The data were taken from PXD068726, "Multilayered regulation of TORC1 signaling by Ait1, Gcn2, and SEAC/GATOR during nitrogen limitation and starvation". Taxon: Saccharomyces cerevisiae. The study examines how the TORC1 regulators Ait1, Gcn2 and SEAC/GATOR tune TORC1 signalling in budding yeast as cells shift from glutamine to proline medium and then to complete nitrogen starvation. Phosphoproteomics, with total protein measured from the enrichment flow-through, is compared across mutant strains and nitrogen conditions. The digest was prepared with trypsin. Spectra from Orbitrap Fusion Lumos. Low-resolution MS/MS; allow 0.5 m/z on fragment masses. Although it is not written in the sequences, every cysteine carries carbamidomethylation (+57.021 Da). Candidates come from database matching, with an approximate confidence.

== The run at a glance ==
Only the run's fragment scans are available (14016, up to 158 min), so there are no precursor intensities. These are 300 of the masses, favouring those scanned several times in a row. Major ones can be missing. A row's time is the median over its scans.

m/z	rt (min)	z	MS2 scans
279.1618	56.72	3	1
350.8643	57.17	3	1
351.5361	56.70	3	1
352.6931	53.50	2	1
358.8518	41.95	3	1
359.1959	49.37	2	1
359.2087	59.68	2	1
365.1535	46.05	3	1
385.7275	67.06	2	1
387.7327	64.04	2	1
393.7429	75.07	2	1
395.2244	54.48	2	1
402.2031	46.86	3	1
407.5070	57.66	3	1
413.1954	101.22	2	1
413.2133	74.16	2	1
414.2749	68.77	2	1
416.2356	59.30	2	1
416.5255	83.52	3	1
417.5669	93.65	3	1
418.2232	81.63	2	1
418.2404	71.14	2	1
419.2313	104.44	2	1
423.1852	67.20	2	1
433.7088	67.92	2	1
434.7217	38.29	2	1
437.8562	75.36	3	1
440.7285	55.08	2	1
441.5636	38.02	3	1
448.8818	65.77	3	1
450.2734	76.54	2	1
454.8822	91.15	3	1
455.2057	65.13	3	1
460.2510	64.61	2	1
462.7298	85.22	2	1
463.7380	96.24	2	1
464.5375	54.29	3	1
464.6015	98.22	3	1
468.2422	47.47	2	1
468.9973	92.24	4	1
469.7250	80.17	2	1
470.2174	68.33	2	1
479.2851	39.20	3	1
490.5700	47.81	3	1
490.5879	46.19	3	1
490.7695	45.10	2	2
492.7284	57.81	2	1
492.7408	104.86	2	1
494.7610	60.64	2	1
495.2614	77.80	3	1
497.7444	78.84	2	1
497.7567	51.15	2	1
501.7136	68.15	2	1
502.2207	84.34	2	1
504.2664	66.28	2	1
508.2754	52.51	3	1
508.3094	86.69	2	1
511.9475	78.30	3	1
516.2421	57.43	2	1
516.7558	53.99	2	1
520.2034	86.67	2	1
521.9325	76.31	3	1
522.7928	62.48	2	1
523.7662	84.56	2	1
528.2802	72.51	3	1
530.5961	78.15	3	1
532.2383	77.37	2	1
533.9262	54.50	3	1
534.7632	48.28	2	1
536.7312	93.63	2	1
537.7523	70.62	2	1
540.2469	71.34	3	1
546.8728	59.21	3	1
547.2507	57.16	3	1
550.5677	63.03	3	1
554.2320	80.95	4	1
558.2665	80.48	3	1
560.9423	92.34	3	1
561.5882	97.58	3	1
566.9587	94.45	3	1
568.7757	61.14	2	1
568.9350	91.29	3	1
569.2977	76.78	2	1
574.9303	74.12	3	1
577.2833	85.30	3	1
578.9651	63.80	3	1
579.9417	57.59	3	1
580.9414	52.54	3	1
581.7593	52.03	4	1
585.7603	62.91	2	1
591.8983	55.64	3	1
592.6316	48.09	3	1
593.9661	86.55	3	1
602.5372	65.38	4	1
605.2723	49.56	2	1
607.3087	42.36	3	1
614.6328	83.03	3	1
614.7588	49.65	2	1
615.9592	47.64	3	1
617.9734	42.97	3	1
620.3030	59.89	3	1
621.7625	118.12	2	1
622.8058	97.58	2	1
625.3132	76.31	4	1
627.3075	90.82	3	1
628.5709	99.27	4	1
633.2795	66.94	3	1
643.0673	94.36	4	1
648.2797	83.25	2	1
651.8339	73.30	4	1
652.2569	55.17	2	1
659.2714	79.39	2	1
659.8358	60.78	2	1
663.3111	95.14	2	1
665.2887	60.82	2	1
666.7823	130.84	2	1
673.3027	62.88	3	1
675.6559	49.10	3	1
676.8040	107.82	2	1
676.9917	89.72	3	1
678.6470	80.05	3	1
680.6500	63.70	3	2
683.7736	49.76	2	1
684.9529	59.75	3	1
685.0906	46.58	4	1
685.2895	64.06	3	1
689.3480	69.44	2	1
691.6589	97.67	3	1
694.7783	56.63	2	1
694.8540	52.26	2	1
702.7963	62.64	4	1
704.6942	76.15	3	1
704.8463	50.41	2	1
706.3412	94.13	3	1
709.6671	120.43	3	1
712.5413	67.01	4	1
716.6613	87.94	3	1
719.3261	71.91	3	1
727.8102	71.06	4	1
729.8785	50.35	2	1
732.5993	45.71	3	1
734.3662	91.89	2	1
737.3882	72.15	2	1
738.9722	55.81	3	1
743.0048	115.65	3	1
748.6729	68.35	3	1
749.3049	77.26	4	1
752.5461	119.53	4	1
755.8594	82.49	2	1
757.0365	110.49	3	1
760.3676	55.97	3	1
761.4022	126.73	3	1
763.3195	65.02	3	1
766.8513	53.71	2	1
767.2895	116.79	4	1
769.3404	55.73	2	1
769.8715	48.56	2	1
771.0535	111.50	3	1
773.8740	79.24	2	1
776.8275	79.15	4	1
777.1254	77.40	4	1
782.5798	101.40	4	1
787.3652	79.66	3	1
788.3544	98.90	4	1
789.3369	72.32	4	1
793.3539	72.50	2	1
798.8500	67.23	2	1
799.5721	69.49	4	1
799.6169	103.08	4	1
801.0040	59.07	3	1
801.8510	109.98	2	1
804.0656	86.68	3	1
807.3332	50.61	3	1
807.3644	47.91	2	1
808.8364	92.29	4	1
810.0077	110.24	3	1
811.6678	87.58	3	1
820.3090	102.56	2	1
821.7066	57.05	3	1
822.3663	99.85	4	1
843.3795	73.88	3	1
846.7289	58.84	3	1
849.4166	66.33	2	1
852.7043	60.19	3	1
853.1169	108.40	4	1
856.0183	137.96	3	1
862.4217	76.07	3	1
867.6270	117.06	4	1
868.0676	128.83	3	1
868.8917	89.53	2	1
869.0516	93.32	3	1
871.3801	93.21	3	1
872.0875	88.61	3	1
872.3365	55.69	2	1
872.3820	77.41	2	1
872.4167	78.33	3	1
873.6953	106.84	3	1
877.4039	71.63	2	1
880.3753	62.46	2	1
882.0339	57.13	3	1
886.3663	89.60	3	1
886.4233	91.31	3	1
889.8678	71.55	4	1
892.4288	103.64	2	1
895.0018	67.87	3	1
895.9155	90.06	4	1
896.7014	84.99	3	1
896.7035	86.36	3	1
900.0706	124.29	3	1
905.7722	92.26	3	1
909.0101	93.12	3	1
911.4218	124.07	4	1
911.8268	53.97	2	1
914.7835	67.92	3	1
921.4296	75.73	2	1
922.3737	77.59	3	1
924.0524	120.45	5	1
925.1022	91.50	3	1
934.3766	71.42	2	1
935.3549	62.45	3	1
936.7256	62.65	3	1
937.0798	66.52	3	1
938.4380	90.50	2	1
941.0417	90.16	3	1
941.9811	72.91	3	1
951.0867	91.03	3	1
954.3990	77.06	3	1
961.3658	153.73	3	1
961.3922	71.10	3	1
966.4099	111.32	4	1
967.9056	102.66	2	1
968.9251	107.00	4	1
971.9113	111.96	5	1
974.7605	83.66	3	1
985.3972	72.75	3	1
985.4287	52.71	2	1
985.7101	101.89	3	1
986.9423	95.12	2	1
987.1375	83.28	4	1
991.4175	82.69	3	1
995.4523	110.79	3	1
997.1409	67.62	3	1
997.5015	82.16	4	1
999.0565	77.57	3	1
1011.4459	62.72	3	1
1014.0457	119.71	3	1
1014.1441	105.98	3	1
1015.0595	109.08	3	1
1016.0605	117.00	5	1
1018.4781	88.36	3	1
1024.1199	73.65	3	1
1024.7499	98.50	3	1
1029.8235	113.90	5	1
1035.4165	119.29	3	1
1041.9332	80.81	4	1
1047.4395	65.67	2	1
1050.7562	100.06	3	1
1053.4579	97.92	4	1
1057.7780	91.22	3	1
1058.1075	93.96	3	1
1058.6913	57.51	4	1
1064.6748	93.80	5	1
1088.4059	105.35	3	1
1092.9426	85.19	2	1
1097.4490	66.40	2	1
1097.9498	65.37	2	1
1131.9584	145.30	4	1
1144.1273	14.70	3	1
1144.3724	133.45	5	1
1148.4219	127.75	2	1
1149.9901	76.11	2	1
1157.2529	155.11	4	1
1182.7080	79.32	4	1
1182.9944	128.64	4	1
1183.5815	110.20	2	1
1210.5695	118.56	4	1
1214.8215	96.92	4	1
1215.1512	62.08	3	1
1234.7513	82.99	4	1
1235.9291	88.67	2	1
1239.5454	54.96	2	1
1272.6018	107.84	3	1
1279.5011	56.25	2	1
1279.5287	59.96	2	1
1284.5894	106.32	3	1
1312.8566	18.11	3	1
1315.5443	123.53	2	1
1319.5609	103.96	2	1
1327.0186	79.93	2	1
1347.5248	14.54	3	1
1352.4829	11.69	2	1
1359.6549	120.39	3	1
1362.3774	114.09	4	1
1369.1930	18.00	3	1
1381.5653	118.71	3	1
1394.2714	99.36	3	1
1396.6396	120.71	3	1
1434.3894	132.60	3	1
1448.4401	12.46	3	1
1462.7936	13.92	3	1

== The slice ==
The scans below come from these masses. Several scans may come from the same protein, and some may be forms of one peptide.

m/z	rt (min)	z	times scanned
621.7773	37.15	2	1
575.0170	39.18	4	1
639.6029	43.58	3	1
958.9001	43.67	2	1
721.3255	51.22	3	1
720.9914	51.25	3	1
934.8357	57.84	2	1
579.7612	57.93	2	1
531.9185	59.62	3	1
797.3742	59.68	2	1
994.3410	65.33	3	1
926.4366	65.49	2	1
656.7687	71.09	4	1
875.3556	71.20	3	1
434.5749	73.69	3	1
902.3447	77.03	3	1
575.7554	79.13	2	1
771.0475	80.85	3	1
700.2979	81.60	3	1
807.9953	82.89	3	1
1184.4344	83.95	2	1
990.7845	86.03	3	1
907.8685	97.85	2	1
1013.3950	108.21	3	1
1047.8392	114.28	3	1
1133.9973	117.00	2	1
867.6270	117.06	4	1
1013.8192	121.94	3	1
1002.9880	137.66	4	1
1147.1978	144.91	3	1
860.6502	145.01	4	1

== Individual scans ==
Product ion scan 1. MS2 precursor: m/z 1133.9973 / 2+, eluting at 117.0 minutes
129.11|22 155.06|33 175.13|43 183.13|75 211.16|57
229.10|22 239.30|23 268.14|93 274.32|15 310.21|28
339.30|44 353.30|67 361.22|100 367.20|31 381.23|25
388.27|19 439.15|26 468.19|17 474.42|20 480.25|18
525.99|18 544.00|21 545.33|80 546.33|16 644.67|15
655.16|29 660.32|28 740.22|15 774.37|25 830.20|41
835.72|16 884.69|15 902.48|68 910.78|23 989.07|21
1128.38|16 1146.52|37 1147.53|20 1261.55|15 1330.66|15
Peptide call: IGPLVEDDS(ph)DEDQNDAISVR - 0.99
From: Rab guanine nucleotide exchange factor SEC2 (SEC2, P17065)
Fragment annotation: y1 175.13, b3 268.14, y2 274.32, a4 353.30, y3 361.22, b4 381.23, y4 474.42, b5 480.25, y5 545.33, y5 iso1 546.33, y6 660.32, y7 774.37, y14^2 830.20, y8 902.48, y10 1146.52, y10 iso1 1147.53, y11 1261.55, y12-H3PO4 1330.66

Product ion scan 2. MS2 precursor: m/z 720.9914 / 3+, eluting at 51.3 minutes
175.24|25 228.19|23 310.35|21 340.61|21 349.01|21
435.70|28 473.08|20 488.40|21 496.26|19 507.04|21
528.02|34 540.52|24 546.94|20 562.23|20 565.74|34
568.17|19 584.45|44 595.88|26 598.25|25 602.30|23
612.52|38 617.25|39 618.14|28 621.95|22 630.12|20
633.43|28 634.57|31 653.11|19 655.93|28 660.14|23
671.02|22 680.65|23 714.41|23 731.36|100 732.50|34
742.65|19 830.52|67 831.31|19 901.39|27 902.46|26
Peptide call: LNGGKNDDDDDTAVNNDNVR - 0.90
From: Serine/threonine-protein kinase TOR1 (TOR1, P35169)
Fragment annotation: y1 175.24, b2 228.19, b6 584.45, y5 617.25, b12-H2O^2 621.95, y6-NH3 714.41, y6 731.36, y6 iso1 732.50, y7 830.52

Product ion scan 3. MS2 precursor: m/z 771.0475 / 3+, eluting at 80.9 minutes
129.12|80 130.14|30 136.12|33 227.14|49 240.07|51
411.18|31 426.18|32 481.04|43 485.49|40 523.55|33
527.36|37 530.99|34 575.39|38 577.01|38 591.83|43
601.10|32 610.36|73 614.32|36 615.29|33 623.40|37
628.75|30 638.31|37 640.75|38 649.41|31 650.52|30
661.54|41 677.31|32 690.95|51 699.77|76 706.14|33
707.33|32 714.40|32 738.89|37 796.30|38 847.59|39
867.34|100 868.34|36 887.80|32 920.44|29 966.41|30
Peptide call: AKTPT(ph)PEPSPASTVASVSTSTSK - 0.50 or AKT(ph)PTPEPSPASTVASVSTSTSK - 0.30 or AKTPTPEPS(ph)PASTVASVSTSTSK - 0.10
From: Ergosteryl-beta-glucosidase (EGH1, P40566)
Fragment annotation, taking the likeliest candidate: y1-H2O 129.12, y6 610.36, y8 796.30, y9 867.34, y9 iso1 868.34, y10 966.41

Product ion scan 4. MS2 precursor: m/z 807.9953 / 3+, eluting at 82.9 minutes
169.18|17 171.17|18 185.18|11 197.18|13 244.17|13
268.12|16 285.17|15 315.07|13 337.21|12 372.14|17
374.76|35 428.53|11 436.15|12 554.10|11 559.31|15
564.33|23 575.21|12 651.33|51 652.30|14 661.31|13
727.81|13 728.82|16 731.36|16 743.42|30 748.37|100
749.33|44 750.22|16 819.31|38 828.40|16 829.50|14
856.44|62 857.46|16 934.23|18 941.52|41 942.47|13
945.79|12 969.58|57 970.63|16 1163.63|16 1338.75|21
Peptide call: VANEET(ph)DTATFNDDAPSGATCR - 0.40 or VANEETDT(ph)ATFNDDAPSGATCR - 0.25 or VANEETDTAT(ph)FNDDAPSGATCR - 0.25
From: ERAD-associated E3 ubiquitin-protein ligase DOA10 (SSM4, P40318)
Fragment annotation, taking the likeliest candidate: b2 171.17, b3-NH3 268.12, b3 285.17, y7^2 374.76, y3 436.15, y5 564.33, y6 651.33, y6 iso1 652.30, y7-NH3 731.36, y7 748.37, y7 iso1 749.33, y8 819.31, y11 1163.63

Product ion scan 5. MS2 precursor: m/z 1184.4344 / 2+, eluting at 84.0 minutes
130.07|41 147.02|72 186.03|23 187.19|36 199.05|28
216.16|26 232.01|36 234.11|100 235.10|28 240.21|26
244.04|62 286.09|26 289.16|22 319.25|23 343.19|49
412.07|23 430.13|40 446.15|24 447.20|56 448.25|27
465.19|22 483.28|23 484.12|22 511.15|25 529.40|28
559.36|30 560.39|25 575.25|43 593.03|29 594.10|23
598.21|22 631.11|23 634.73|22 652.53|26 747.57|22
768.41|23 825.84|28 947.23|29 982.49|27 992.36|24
Peptide call: GGANYDS(ph)DEEEQGGEGVQCASQ picked at isotope +1 - 0.45 or GGANY(ph)DSDEEEQGGEGVQCASQ picked at isotope +1 - 0.40
From: Mitochondrial protein import protein MAS5 (YDJ1, P25491)
Fragment annotation, taking the likeliest candidate: y1 147.02, b3 186.03, y2-H2O 216.16, y2 234.11, b5-NH3 446.15, y4 465.19, y5 593.03, y10 992.36

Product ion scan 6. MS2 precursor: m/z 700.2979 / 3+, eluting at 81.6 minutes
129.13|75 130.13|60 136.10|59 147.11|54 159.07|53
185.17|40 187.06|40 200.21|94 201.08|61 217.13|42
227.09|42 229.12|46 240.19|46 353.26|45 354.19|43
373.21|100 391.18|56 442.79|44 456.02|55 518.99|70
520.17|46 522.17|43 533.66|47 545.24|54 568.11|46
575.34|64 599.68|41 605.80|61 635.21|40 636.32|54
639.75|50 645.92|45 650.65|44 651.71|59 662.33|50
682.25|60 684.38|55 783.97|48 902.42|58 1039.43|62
Peptide call: GES(ph)YQSAEQEIDHTAPEK - 0.55 or GESYQS(ph)AEQEIDHTAPEK - 0.25 or GESY(ph)QSAEQEIDHTAPEK - 0.20
From: Uncharacterized protein YLR257W (YLR257W, Q06146)
Fragment annotation, taking the likeliest candidate: imm. Y 136.10, y1 147.11, a2 159.07, b2 187.06, y3 373.21, y5 545.24, b11^2 651.71, y6 682.25, y12^2 684.38, y9 1039.43

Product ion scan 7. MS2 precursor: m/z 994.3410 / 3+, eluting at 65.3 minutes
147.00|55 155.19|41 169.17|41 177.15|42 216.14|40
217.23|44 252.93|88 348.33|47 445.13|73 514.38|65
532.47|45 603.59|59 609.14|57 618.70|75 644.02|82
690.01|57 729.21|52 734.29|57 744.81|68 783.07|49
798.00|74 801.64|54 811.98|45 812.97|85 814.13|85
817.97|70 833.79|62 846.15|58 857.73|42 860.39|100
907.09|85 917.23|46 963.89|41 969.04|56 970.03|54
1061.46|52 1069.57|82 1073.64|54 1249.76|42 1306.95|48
Peptide call: SQADDEEGDGDRESDSDDDS(ph)YS(ph)PSNK picked at isotope +1 - 0.15 or SQADDEEGDGDRESDS(ph)DDDSYS(ph)PSNK picked at isotope +1 - 0.05 or SQADDEEGDGDRES(ph)DSDDDSYS(ph)PSNK picked at isotope +1 - 0.05 or SQADDEEGDGDRESDS(ph)DDDS(ph)YSPSNK picked at isotope +1 - 0.05
From: Sister chromatid cohesion protein PDS5 (PDS5, Q04264), if the peptide is right
Fragment annotation, taking the likeliest candidate: y1 147.00, b2 216.14, y3 348.33, y4 445.13, y22^3 860.39

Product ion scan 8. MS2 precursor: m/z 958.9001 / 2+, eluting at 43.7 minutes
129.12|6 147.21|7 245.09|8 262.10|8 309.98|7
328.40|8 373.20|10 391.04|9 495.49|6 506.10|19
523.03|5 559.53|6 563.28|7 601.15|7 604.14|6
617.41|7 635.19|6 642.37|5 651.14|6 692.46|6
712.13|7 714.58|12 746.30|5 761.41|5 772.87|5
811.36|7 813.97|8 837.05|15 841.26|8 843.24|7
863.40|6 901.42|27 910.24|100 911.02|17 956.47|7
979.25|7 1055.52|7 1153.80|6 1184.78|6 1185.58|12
Peptide call: KRAASEES(ph)DVEEDEDK - 0.65 or KRAAS(ph)EESDVEEDEDK - 0.30
From: Ribosome biogenesis protein ERB1 (ERB1, Q04660)
Fragment annotation, taking the likeliest candidate: y1-H2O 129.12, y1 147.21, y2-NH3 245.09, y2 262.10, y3-H2O 373.20, y3 391.04, y4 506.10, y5 635.19, b13-H3PO4^2 714.58, b15-H3PO4^2 837.05, b8-H3PO4 841.26, y7 863.40, prec-H3PO4^2 910.24, b9-H3PO4 956.47, b10-H3PO4 1055.52

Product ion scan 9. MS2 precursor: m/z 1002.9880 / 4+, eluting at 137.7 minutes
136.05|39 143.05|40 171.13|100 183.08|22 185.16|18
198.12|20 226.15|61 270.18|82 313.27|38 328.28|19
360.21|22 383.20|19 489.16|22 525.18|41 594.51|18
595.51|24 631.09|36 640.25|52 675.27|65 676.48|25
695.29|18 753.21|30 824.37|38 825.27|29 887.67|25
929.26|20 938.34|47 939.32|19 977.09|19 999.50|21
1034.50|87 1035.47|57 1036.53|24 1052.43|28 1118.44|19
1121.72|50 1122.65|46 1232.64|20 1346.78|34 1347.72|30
Peptide call: AVVIDDPPLRQT(ph)PEPFDEQSAYNPQSPIAIDFGSSK - 0.55 or AVVIDDPPLRQTPEPFDEQS(ph)AYNPQSPIAIDFGSSK - 0.15 or AVVIDDPPLRQTPEPFDEQSAY(ph)NPQSPIAIDFGSSK - 0.15 or AVVIDDPPLRQTPEPFDEQSAYNPQS(ph)PIAIDFGSSK - 0.05
From: Actin-related protein 5 (ARP5, P53946)
Fragment annotation, taking the likeliest candidate: imm. Y 136.05, a2 143.05, b2 171.13, b3 270.18, y4-H2O 360.21, b4 383.20, y5 525.18, y6 640.25, y7 753.21, y8 824.37, b17-H2O^2 977.09, y10 1034.50, y10 iso1 1035.47, y11 1121.72, y12-NH3 1232.64, y13 1346.78, y13 iso1 1347.72

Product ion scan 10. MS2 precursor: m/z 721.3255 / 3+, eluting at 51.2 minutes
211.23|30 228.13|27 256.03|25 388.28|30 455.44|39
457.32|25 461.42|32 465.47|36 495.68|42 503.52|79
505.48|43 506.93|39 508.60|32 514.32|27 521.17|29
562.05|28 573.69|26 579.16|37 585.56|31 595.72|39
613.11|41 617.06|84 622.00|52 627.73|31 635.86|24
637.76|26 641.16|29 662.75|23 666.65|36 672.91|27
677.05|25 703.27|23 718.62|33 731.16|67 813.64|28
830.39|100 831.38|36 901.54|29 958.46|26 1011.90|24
Peptide call: LNGGKNDDDDDTAVNNDNVR picked at isotope +1 - 0.90
From: Serine/threonine-protein kinase TOR1 (TOR1, P35169)
Fragment annotation: b2 228.13, y3 388.28, b9^2 465.47, y4 503.52, y11^2 617.06, b13^2 666.65, y6 731.16, y7 830.39, y7 iso1 831.38, y8 901.54, y18-H2O^2 958.46

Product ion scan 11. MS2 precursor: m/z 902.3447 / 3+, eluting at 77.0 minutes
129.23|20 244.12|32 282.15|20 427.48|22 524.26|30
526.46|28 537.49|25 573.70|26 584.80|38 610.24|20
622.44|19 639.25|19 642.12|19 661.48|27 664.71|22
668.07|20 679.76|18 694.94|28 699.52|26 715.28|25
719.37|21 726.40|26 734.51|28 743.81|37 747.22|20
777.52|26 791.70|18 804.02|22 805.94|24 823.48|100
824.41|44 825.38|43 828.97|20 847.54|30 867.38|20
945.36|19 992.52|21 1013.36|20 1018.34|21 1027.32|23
Peptide call: DADSHS(ph)DNDHDS(ph)PDNVPSDVHLR picked at isotope +1 - 0.40 or DADS(ph)HSDNDHDS(ph)PDNVPSDVHLR picked at isotope +1 - 0.30 or DADS(ph)HS(ph)DNDHDSPDNVPSDVHLR picked at isotope +1 - 0.10 or DADSHSDNDHDS(ph)PDNVPS(ph)DVHLR picked at isotope +1 - 0.05
From: PAB1-binding protein 2 (PBP2, P38151)
Fragment annotation, taking the likeliest candidate: y4 524.26, y5 639.25, b12-H3PO4^2 679.76, y12-H2O^2 699.52, y6 726.40, b13^2 777.52, y7 823.48, y7 iso1 824.41

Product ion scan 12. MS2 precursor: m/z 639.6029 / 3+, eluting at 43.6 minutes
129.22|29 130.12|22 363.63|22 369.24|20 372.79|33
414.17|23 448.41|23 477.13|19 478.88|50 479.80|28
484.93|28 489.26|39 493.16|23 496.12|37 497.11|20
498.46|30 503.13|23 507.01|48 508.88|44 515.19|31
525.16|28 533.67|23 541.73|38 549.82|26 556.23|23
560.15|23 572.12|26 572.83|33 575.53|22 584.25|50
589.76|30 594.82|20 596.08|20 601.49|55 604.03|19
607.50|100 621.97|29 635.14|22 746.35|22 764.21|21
Peptide call: KRAASEES(ph)DVEEDEDK - 0.50 or KRAAS(ph)EESDVEEDEDK - 0.40
From: Ribosome biogenesis protein ERB1 (ERB1, Q04660)
Fragment annotation, taking the likeliest candidate: b9-H3PO4^2 478.88, y5 635.14, y6 764.21

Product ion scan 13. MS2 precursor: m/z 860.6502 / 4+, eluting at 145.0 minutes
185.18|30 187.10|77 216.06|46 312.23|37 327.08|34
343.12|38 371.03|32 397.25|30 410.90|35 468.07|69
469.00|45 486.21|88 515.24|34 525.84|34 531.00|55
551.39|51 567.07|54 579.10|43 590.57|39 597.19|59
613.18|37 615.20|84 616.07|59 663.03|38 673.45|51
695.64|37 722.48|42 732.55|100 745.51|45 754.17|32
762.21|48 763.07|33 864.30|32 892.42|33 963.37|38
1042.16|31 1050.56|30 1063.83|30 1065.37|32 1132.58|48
Peptide call: IPAVEYFGGESPVDVQSQVDSSSVS(ph)EDSAVFK - 0.50
From: Fatty acid synthase subunit beta (FAS1, P07149), if the peptide is right
Fragment annotation: y5 551.39, b6 673.45, y10-H3PO4 or b20-H2O^2 1050.56

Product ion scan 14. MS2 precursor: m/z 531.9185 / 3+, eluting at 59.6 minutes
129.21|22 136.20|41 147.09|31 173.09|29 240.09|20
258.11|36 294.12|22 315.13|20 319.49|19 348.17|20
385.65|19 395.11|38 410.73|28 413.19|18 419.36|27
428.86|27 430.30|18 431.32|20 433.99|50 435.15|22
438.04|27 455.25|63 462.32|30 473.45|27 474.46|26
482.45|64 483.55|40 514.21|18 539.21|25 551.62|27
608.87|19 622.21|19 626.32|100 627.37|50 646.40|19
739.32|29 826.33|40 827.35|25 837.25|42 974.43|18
Peptide call: RT(ph)SQSQSLSGSTFK - 0.45 or RTS(ph)QSQSLSGSTFK - 0.30 or RTSQS(ph)QSLSGSTFK - 0.20
From: Putative cyclin-dependent kinase inhibitor SPL2 (SPL2, P38839)
Fragment annotation, taking the likeliest candidate: y1 147.09, b2-H3PO4 240.09, y2 294.12, y3 395.11, b4-H3PO4 455.25, y5 539.21, b5-H2O 622.21, y6 626.32, y6 iso1 627.37, y7 739.32, y8 826.33, y8 iso1 827.35, b7-H2O 837.25

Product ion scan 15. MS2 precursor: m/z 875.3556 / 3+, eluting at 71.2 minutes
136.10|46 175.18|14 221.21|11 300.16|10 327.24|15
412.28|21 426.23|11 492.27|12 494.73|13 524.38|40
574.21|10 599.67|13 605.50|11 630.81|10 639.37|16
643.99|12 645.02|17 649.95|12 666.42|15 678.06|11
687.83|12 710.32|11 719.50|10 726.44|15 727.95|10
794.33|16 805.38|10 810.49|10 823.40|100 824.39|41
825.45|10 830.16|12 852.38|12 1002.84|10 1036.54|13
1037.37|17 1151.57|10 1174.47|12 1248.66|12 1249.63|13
Peptide call: DADSHS(ph)DNDHDSPDNVPSDVHLR - 0.45 or DADS(ph)HSDNDHDSPDNVPSDVHLR - 0.35 or DADSHSDNDHDS(ph)PDNVPSDVHLR - 0.20
From: PAB1-binding protein 2 (PBP2, P38151)
Fragment annotation, taking the likeliest candidate: y1 175.18, y7^2 412.28, y4 524.38, y5 639.37, y17^3 or b11^2 645.02, b7-H3PO4 710.32, y6 726.44, y14^2 794.33, y7-H2O 805.38, y7 823.40, y7 iso1 824.39, y9 1036.54, b9 1037.37, y10 1151.57, b10 1174.47, y11 1248.66

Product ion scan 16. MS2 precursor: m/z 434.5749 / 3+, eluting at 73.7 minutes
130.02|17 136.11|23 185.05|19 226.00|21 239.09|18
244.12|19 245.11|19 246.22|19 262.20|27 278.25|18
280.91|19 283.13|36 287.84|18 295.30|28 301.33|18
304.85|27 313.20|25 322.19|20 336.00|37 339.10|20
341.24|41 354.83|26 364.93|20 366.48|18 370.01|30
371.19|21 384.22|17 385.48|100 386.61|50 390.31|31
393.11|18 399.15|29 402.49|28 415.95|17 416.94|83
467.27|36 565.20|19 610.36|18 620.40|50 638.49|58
Peptide call: IARPLSVPGS(ph)PK - 0.99
From: Glycogen [starch] synthase isoform 1 (GSY1, P23337)
Fragment annotation: b2 185.05, y2 244.12, y5^2 283.13, y3-H3PO4 or a3 313.20, b3 341.24, y3-H2O 393.11, y5-H3PO4 467.27, y5 565.20, b6 638.49

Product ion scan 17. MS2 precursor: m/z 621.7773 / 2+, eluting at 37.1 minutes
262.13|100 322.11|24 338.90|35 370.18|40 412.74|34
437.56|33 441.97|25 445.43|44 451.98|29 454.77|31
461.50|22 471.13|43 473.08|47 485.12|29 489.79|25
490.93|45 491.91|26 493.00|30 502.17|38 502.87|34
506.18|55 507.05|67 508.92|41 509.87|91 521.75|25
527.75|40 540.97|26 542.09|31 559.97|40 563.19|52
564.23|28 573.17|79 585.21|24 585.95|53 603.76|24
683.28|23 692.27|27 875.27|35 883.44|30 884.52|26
Peptide call: TVS(ph)PSKGEDSR - 0.75
From: Uncharacterized protein YLR257W (YLR257W, Q06146), if the peptide is right
Fragment annotation: y2 262.13, y4 506.18, y9^2 521.75, y5 563.19, prec-H3PO4^2 573.17, y8 875.27, b9-H3PO4 883.44

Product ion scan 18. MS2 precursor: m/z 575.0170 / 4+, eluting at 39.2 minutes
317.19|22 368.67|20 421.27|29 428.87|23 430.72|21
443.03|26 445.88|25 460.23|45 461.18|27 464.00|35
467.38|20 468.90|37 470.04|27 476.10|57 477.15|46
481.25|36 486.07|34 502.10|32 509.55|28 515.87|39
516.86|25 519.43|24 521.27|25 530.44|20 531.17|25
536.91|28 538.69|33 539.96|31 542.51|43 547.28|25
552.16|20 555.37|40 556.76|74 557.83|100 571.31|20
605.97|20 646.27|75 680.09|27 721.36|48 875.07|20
Peptide call: RVNRADS(ph)GDTSSIHSSANNTK - 0.30 or RVNRADSGDTS(ph)SIHSSANNTK - 0.15 or RVNRADSGDTSSIHS(ph)SANNTK - 0.15 or RVNRADSGDTSSIHSS(ph)ANNTK - 0.10
From: Vacuolar protein sorting-associated protein 74 (VPS74, Q06385), if the peptide is right
Fragment annotation, taking the likeliest candidate: b12^3 443.03, b8^2 468.90, y4 476.10, y5 547.28, b15^3 555.37, b11-H3PO4^2 571.31, b18^3 646.27, y7 721.36

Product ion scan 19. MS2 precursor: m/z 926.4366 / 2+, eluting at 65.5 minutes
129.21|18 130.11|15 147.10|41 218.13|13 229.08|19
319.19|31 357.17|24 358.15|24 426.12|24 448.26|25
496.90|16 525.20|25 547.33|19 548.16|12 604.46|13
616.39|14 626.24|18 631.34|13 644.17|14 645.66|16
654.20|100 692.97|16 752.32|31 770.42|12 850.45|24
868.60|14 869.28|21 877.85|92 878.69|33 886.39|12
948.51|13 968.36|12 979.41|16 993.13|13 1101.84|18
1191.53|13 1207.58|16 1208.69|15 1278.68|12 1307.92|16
Peptide call: RAES(ph)VEPVENNVETAK - 0.99
From: Protein SPP41 (SPP41, P38904)
Fragment annotation: a1 129.21, y1 147.10, y2 218.13, y3 319.19, b3 357.17, b4-H3PO4 426.12, y4 448.26, b5-H3PO4 525.20, y5 547.33, b11-H3PO4^2 604.46, b6-H3PO4 or b12-H3PO4^2 654.20, b6 752.32, b8-H3PO4 850.45, prec-H3PO4^2 877.85, y8-H2O 886.39, b8 948.51, b9-H3PO4 979.41, b10 1191.53, b11-H3PO4 1207.58, b11-H3PO4 iso1 1208.69

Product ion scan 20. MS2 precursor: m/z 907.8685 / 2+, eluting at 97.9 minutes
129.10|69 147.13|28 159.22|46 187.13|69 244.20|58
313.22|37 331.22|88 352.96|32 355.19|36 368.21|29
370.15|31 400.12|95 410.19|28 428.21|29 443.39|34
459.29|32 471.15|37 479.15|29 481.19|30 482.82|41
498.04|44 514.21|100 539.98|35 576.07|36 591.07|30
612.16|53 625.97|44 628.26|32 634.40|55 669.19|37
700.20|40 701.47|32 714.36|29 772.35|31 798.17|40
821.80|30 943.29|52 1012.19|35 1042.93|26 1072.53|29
Peptide call: GSGEDAEEELWNS(ph)PSK - 0.80 or GSGEDAEEELWNSPS(ph)K - 0.10
From: Protein MLP2 (MLP2, P40457)
Fragment annotation, taking the likeliest candidate: y1-H2O 129.10, y1 147.13, imm. W 159.22, y3 331.22, y4-H3PO4 400.12, b5-H2O 428.21, y4-NH3 481.19, y4 498.04, y5-H3PO4 514.21, y5 612.16, y6-H3PO4 700.20, y6 798.17

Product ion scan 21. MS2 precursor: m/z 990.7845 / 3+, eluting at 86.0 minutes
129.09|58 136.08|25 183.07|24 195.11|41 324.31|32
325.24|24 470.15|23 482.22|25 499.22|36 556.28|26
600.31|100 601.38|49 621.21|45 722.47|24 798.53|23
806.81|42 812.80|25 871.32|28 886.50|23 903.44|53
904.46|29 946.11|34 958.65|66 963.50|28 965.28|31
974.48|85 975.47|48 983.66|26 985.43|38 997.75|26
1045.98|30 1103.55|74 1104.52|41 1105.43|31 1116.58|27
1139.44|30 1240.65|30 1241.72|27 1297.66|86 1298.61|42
Peptide call: KVNS(ph)GEADTVYDSNIGHEASTDTPNLR - 0.60 or KVNSGEADTVY(ph)DSNIGHEASTDTPNLR - 0.15 or KVNSGEADT(ph)VYDSNIGHEASTDTPNLR - 0.10 or KVNSGEADTVYDS(ph)NIGHEASTDTPNLR - 0.05
From: Nitrogen permease regulator 3 (NPR3, P38742)
Fragment annotation, taking the likeliest candidate: imm. Y 136.08, y4-NH3 482.22, y4 499.22, y5 600.31, y5 iso1 601.38, y15^2 806.81, y24-H2O^3 or y24-NH3^3 871.32, y8-NH3 886.50, y8 903.44, y8 iso1 904.46, y9 974.48, y9 iso1 975.47, y19^2 1045.98, y10 1103.55, y10 iso1 1104.52, y11 1240.65, y11 iso1 1241.72, y12 1297.66, y12 iso1 1298.61

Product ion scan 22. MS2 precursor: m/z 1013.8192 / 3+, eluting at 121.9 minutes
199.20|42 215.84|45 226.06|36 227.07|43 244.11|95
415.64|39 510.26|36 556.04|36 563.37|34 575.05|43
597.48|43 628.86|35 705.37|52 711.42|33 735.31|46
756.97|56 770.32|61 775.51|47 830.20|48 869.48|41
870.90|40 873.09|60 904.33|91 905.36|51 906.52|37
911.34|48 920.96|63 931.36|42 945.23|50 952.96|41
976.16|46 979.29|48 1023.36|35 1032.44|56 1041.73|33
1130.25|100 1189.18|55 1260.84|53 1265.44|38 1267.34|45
Peptide call: NESPAFEESPLT(ph)PNVSNLKPFPSQSNK picked at isotope +1 - 0.25 or NESPAFEESPLTPNVS(ph)NLKPFPSQSNK picked at isotope +1 - 0.20 or NESPAFEES(ph)PLTPNVSNLKPFPSQSNK picked at isotope +1 - 0.15 or NES(ph)PAFEESPLTPNVSNLKPFPSQSNK picked at isotope +1 - 0.05
From: Protein ORM2 (ORM2, Q06144), if the peptide is right
Fragment annotation, taking the likeliest candidate: b2 244.11, y5 563.37, y8 or b8 904.33, y17^2 976.16, y9 1032.44

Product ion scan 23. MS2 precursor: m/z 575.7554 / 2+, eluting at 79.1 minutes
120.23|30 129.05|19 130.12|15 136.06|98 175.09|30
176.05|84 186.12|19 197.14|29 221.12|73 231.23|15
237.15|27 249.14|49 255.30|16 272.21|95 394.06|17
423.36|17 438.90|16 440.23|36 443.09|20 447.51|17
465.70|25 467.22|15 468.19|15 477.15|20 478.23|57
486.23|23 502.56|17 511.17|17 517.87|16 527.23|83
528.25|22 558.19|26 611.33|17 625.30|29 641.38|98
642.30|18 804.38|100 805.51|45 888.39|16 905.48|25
Peptide call: FTYNSVS(ph)PR - 0.95
From: Restriction of telomere capping protein 1 (RTC1, Q08281)
Fragment annotation: imm. Y 136.06, y1 175.09, a2 221.12, b2-H2O 231.23, b2 249.14, y2 272.21, b3-H2O 394.06, y4-H3PO4 440.23, y8^2 502.56, y5 625.30, y6-H3PO4 641.38, y6-H3PO4 iso1 642.30, y7-H3PO4 804.38, y7-H3PO4 iso1 805.51, y8-H3PO4 905.48

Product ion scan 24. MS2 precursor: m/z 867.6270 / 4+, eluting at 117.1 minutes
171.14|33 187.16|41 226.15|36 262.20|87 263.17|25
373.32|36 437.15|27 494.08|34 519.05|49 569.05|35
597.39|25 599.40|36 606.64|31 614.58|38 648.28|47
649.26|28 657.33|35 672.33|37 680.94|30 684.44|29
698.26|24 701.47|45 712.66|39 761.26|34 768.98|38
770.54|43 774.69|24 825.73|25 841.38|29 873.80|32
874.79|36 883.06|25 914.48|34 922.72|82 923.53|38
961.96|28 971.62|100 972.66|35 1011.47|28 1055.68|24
Peptide call: IGDEQAGVVVDDET(ph)PPLEQQDSHES(ph)LAADSR - 0.45 or IGDEQAGVVVDDETPPLEQQDS(ph)HES(ph)LAADSR - 0.25 or IGDEQAGVVVDDET(ph)PPLEQQDS(ph)HESLAADSR - 0.05
From: AMP deaminase (AMD1, P15274), if the peptide is right
Fragment annotation, taking the likeliest candidate: b2 171.14, y2 262.20, y5 519.05, b6-NH3 597.39, y12^2 698.26, y7-H3PO4 701.47, b8 770.54, a9 841.38, y16-H3PO4^2 883.06, y28-H2O^3 or a11 1055.68

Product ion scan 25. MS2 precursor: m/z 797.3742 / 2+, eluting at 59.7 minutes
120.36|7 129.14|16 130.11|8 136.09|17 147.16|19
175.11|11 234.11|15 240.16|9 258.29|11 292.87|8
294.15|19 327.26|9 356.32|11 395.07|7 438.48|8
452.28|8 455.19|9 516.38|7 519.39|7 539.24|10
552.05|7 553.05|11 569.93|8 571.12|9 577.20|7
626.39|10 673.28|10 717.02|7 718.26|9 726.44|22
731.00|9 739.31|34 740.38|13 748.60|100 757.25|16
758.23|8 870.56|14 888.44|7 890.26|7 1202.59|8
Peptide call: RT(ph)SQSQSLSGSTFK - 0.80 or RTS(ph)QSQSLSGSTFK - 0.15
From: Putative cyclin-dependent kinase inhibitor SPL2 (SPL2, P38839)
Fragment annotation, taking the likeliest candidate: a1 or y1-H2O 129.14, y1 147.16, b2-H3PO4 240.16, y2 294.15, b3-H3PO4 327.26, y3 395.07, b4-H3PO4 455.19, y5 539.24, b4 553.05, y6 626.39, y7 739.31, prec-H3PO4^2 748.60, b7-H3PO4 757.25, b7-H3PO4 iso1 758.23, b8-H3PO4 870.56, b12-H3PO4 1202.59

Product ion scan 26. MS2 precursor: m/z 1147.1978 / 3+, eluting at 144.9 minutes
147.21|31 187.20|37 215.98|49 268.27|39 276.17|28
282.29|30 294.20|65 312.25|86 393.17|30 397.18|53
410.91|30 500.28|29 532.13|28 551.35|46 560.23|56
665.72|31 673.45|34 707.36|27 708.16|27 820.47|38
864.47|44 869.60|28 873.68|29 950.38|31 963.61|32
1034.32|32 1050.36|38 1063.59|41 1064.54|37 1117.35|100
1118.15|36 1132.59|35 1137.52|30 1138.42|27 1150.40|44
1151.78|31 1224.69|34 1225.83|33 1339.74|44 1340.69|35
Peptide call: IPAVEYFGGESPVDVQSQVDSSSVS(ph)EDSAVFK - 0.70 or IPAVEYFGGESPVDVQSQVDSSSVSEDS(ph)AVFK - 0.15
From: Fatty acid synthase subunit beta (FAS1, P07149)
Fragment annotation, taking the likeliest candidate: y1 147.21, y2-H2O or y5^2 276.17, b3 282.29, y2 294.20, y3 393.17, b7^2 410.91, y5 551.35, b6 673.45, b7 820.47, y8-H3PO4 864.47, y9-H3PO4 963.61, b10 1063.59, b11-H2O 1132.59, y11-H3PO4 or b22-H2O^2 1137.52, y12-H3PO4 1224.69, y12-H3PO4 iso1 1225.83

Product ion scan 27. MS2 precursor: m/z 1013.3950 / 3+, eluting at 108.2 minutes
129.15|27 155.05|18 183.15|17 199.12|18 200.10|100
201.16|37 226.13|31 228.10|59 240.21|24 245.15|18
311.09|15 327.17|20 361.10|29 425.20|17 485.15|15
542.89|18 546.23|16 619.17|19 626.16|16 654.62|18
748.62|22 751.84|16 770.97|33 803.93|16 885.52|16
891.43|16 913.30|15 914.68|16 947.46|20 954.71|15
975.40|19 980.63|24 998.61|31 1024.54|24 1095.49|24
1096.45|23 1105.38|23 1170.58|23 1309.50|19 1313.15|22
Peptide call: NLIEDEDDGESEKSS(ph)DVDMDDEEWR picked at isotope +1 - 0.35 or NLIEDEDDGES(ph)EKSSDVDMDDEEWR picked at isotope +1 - 0.30 or NLIEDEDDGESEKS(ph)SDVDMDDEEWR picked at isotope +1 - 0.25
From: DNA-directed RNA polymerase III subunit RPC4 (RPC53, P25441)
Fragment annotation, taking the likeliest candidate: a2 200.10, b2 228.10, y2 361.10, y6^2 425.20, y4 619.17, b16-H2O^2 913.30, y15^2 954.71, y24^3 975.40, y17-H3PO4^2 998.61, y8 1095.49, y18^2 1105.38, y10 1309.50

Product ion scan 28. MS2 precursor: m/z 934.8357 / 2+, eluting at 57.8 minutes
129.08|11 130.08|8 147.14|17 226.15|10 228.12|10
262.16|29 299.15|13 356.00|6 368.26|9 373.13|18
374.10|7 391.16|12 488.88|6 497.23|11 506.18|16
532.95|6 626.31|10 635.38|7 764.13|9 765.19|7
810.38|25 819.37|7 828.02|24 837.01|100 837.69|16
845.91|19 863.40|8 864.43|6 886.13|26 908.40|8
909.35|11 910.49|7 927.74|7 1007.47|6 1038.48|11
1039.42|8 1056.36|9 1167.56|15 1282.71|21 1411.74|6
Peptide call: RAAS(ph)EES(ph)DVEEDEDK - 0.99
From: Ribosome biogenesis protein ERB1 (ERB1, Q04660)
Fragment annotation: a1 or y1-H2O 129.08, y1 147.14, b2 228.12, y2 262.16, b3 299.15, b4-H3PO4 368.26, y3-H2O 373.13, y3 391.16, b5-H3PO4 497.23, y4 506.18, b6-H3PO4 626.31, y5 635.38, y6 764.13, y7 863.40, prec-H3PO4^2 886.13, b8-H3PO4 908.40, b9-H3PO4 1007.47

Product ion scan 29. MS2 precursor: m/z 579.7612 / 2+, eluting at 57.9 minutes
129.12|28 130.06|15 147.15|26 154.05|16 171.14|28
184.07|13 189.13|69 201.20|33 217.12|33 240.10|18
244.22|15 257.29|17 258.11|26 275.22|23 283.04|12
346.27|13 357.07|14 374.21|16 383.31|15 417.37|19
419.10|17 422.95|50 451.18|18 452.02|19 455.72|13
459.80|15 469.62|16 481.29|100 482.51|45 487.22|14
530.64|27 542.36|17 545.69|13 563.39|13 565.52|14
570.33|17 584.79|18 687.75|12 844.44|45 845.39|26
Peptide call: SEGS(ph)GSSLVQK - 0.65 or SEGSGS(ph)SLVQK - 0.20 or SEGSGSS(ph)LVQK - 0.10
From: DNA-directed RNA polymerase III subunit RPC4 (RPC53, P25441)
Fragment annotation, taking the likeliest candidate: y1-H2O 129.12, y1 147.15, a2 189.13, b2 217.12, y2-NH3 258.11, y2 275.22, y3 374.21, y9-H3PO4^2 or b4-H2O 422.95, b6-H3PO4 or y4 487.22, y9-H3PO4 844.44, y9-H3PO4 iso1 845.39

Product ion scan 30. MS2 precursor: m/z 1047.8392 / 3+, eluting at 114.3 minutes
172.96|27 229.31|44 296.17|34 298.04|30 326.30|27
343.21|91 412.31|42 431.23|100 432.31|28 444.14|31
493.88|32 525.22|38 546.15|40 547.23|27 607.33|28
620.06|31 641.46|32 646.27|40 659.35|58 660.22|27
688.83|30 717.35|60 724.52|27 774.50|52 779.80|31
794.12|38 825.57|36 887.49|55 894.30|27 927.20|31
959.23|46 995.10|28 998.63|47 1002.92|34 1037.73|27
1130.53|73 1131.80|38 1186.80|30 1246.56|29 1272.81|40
Peptide call: LNDLSLEPAPSHDEQDGS(ph)GLVIDIDQRK - 0.65 or LNDLSLEPAPS(ph)HDEQDGSGLVIDIDQRK - 0.20
From: AMP deaminase (AMD1, P15274)
Fragment annotation, taking the likeliest candidate: b3 343.21, y3 431.23, y3 iso1 432.31, y8^2 493.88, b5-H2O 525.22, y4 546.15, y5 659.35, y5 iso1 660.22, y19-H2O^3 724.52, y6 774.50, y7 887.49, y17^2 1002.92, y18-H2O^2 1037.73, y20^2 1130.53, a12 1246.56

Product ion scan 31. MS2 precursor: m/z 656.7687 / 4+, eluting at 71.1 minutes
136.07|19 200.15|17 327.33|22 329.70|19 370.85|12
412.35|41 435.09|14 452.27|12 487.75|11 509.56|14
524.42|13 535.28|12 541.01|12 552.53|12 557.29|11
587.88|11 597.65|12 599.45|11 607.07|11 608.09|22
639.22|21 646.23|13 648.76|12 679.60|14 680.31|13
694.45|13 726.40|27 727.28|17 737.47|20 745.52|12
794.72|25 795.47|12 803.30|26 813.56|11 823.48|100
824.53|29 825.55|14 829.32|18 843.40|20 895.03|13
Peptide call: DADSHSDNDHDS(ph)PDNVPSDVHLR - 0.55 or DADS(ph)HSDNDHDSPDNVPSDVHLR - 0.20 or DADSHS(ph)DNDHDSPDNVPSDVHLR - 0.10
From: PAB1-binding protein 2 (PBP2, P38151)
Fragment annotation, taking the likeliest candidate: y7^2 412.35, y4 524.42, y5 639.22, y6 726.40, y6 iso1 727.28, b13^2 737.47, b14^2 794.72, y21^3 813.56, y7 823.48, y7 iso1 824.53

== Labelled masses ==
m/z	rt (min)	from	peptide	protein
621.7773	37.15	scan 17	TVS(ph)PSKGEDSR (uncertain)	YLR257W, if the peptide is right
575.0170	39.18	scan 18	RVNRADS(ph)GDTSSIHSSANNTK (only a guess)	VPS74, if the peptide is right
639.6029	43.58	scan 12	KRAASEES(ph)DVEEDEDK (site uncertain)	ERB1
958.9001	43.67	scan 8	KRAASEES(ph)DVEEDEDK (site uncertain)	ERB1
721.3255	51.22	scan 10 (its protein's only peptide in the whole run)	LNGGKNDDDDDTAVNNDNVR picked at isotope +1	TOR1 (rests on one peptide)
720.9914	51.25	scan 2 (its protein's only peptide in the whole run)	LNGGKNDDDDDTAVNNDNVR	TOR1 (rests on one peptide)
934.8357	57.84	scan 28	RAAS(ph)EES(ph)DVEEDEDK	ERB1
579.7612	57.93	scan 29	SEGS(ph)GSSLVQK (site uncertain)	RPC53
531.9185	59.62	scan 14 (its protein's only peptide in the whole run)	RT(ph)SQSQSLSGSTFK (site uncertain)	SPL2 (rests on one peptide)
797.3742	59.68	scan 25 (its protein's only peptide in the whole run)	RT(ph)SQSQSLSGSTFK (site uncertain)	SPL2 (rests on one peptide)
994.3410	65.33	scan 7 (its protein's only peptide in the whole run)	SQADDEEGDGDRESDSDDDS(ph)YS(ph)PSNK picked at isotope +1 (only a guess)	PDS5, if the peptide is right (rests on one peptide)
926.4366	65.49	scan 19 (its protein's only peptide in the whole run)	RAES(ph)VEPVENNVETAK	SPP41 (rests on one peptide)
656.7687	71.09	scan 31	DADSHSDNDHDS(ph)PDNVPSDVHLR (site uncertain)	PBP2
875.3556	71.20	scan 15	DADSHS(ph)DNDHDSPDNVPSDVHLR (site uncertain)	PBP2
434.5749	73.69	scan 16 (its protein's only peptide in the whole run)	IARPLSVPGS(ph)PK	GSY1 (rests on one peptide)
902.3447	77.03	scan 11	DADSHS(ph)DNDHDS(ph)PDNVPSDVHLR picked at isotope +1 (site uncertain)	PBP2
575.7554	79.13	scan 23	FTYNSVS(ph)PR	RTC1
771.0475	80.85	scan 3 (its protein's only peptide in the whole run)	AKTPT(ph)PEPSPASTVASVSTSTSK (site uncertain)	EGH1 (rests on one peptide)
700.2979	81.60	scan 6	GES(ph)YQSAEQEIDHTAPEK (site uncertain)	YLR257W
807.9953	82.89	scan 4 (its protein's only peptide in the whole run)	VANEET(ph)DTATFNDDAPSGATCR (site uncertain)	SSM4 (rests on one peptide)
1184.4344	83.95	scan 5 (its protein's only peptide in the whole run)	GGANYDS(ph)DEEEQGGEGVQCASQ picked at isotope +1 (site uncertain)	YDJ1 (rests on one peptide)
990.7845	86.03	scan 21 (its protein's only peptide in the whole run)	KVNS(ph)GEADTVYDSNIGHEASTDTPNLR (site uncertain)	NPR3 (rests on one peptide)
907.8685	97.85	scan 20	GSGEDAEEELWNS(ph)PSK (site uncertain)	MLP2
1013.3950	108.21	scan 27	NLIEDEDDGESEKSS(ph)DVDMDDEEWR picked at isotope +1 (site uncertain)	RPC53
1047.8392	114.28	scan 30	LNDLSLEPAPSHDEQDGS(ph)GLVIDIDQRK (site uncertain)	AMD1
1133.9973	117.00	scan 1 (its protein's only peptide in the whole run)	IGPLVEDDS(ph)DEDQNDAISVR	SEC2 (rests on one peptide)
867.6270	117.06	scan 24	IGDEQAGVVVDDET(ph)PPLEQQDSHES(ph)LAADSR (only a guess)	AMD1, if the peptide is right
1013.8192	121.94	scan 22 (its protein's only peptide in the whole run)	NESPAFEESPLT(ph)PNVSNLKPFPSQSNK picked at isotope +1 (only a guess)	ORM2, if the peptide is right (rests on one peptide)
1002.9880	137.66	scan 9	AVVIDDPPLRQT(ph)PEPFDEQSAYNPQSPIAIDFGSSK (site uncertain)	ARP5
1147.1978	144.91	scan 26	IPAVEYFGGESPVDVQSQVDSSSVS(ph)EDSAVFK (site uncertain)	FAS1
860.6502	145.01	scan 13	IPAVEYFGGESPVDVQSQVDSSSVS(ph)EDSAVFK (only a guess)	FAS1, if the peptide is right

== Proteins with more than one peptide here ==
- Scans 8, 12 and 28: 2 peptides of Ribosome biogenesis protein ERB1 (ERB1, Q04660). These scans cover residues 16-31 of its 807 residues.
- Scans 27 and 29: 2 peptides of DNA-directed RNA polymerase III subunit RPC4 (RPC53, P25441). These scans cover residues 116-126 and 168-192 of its 422 residues.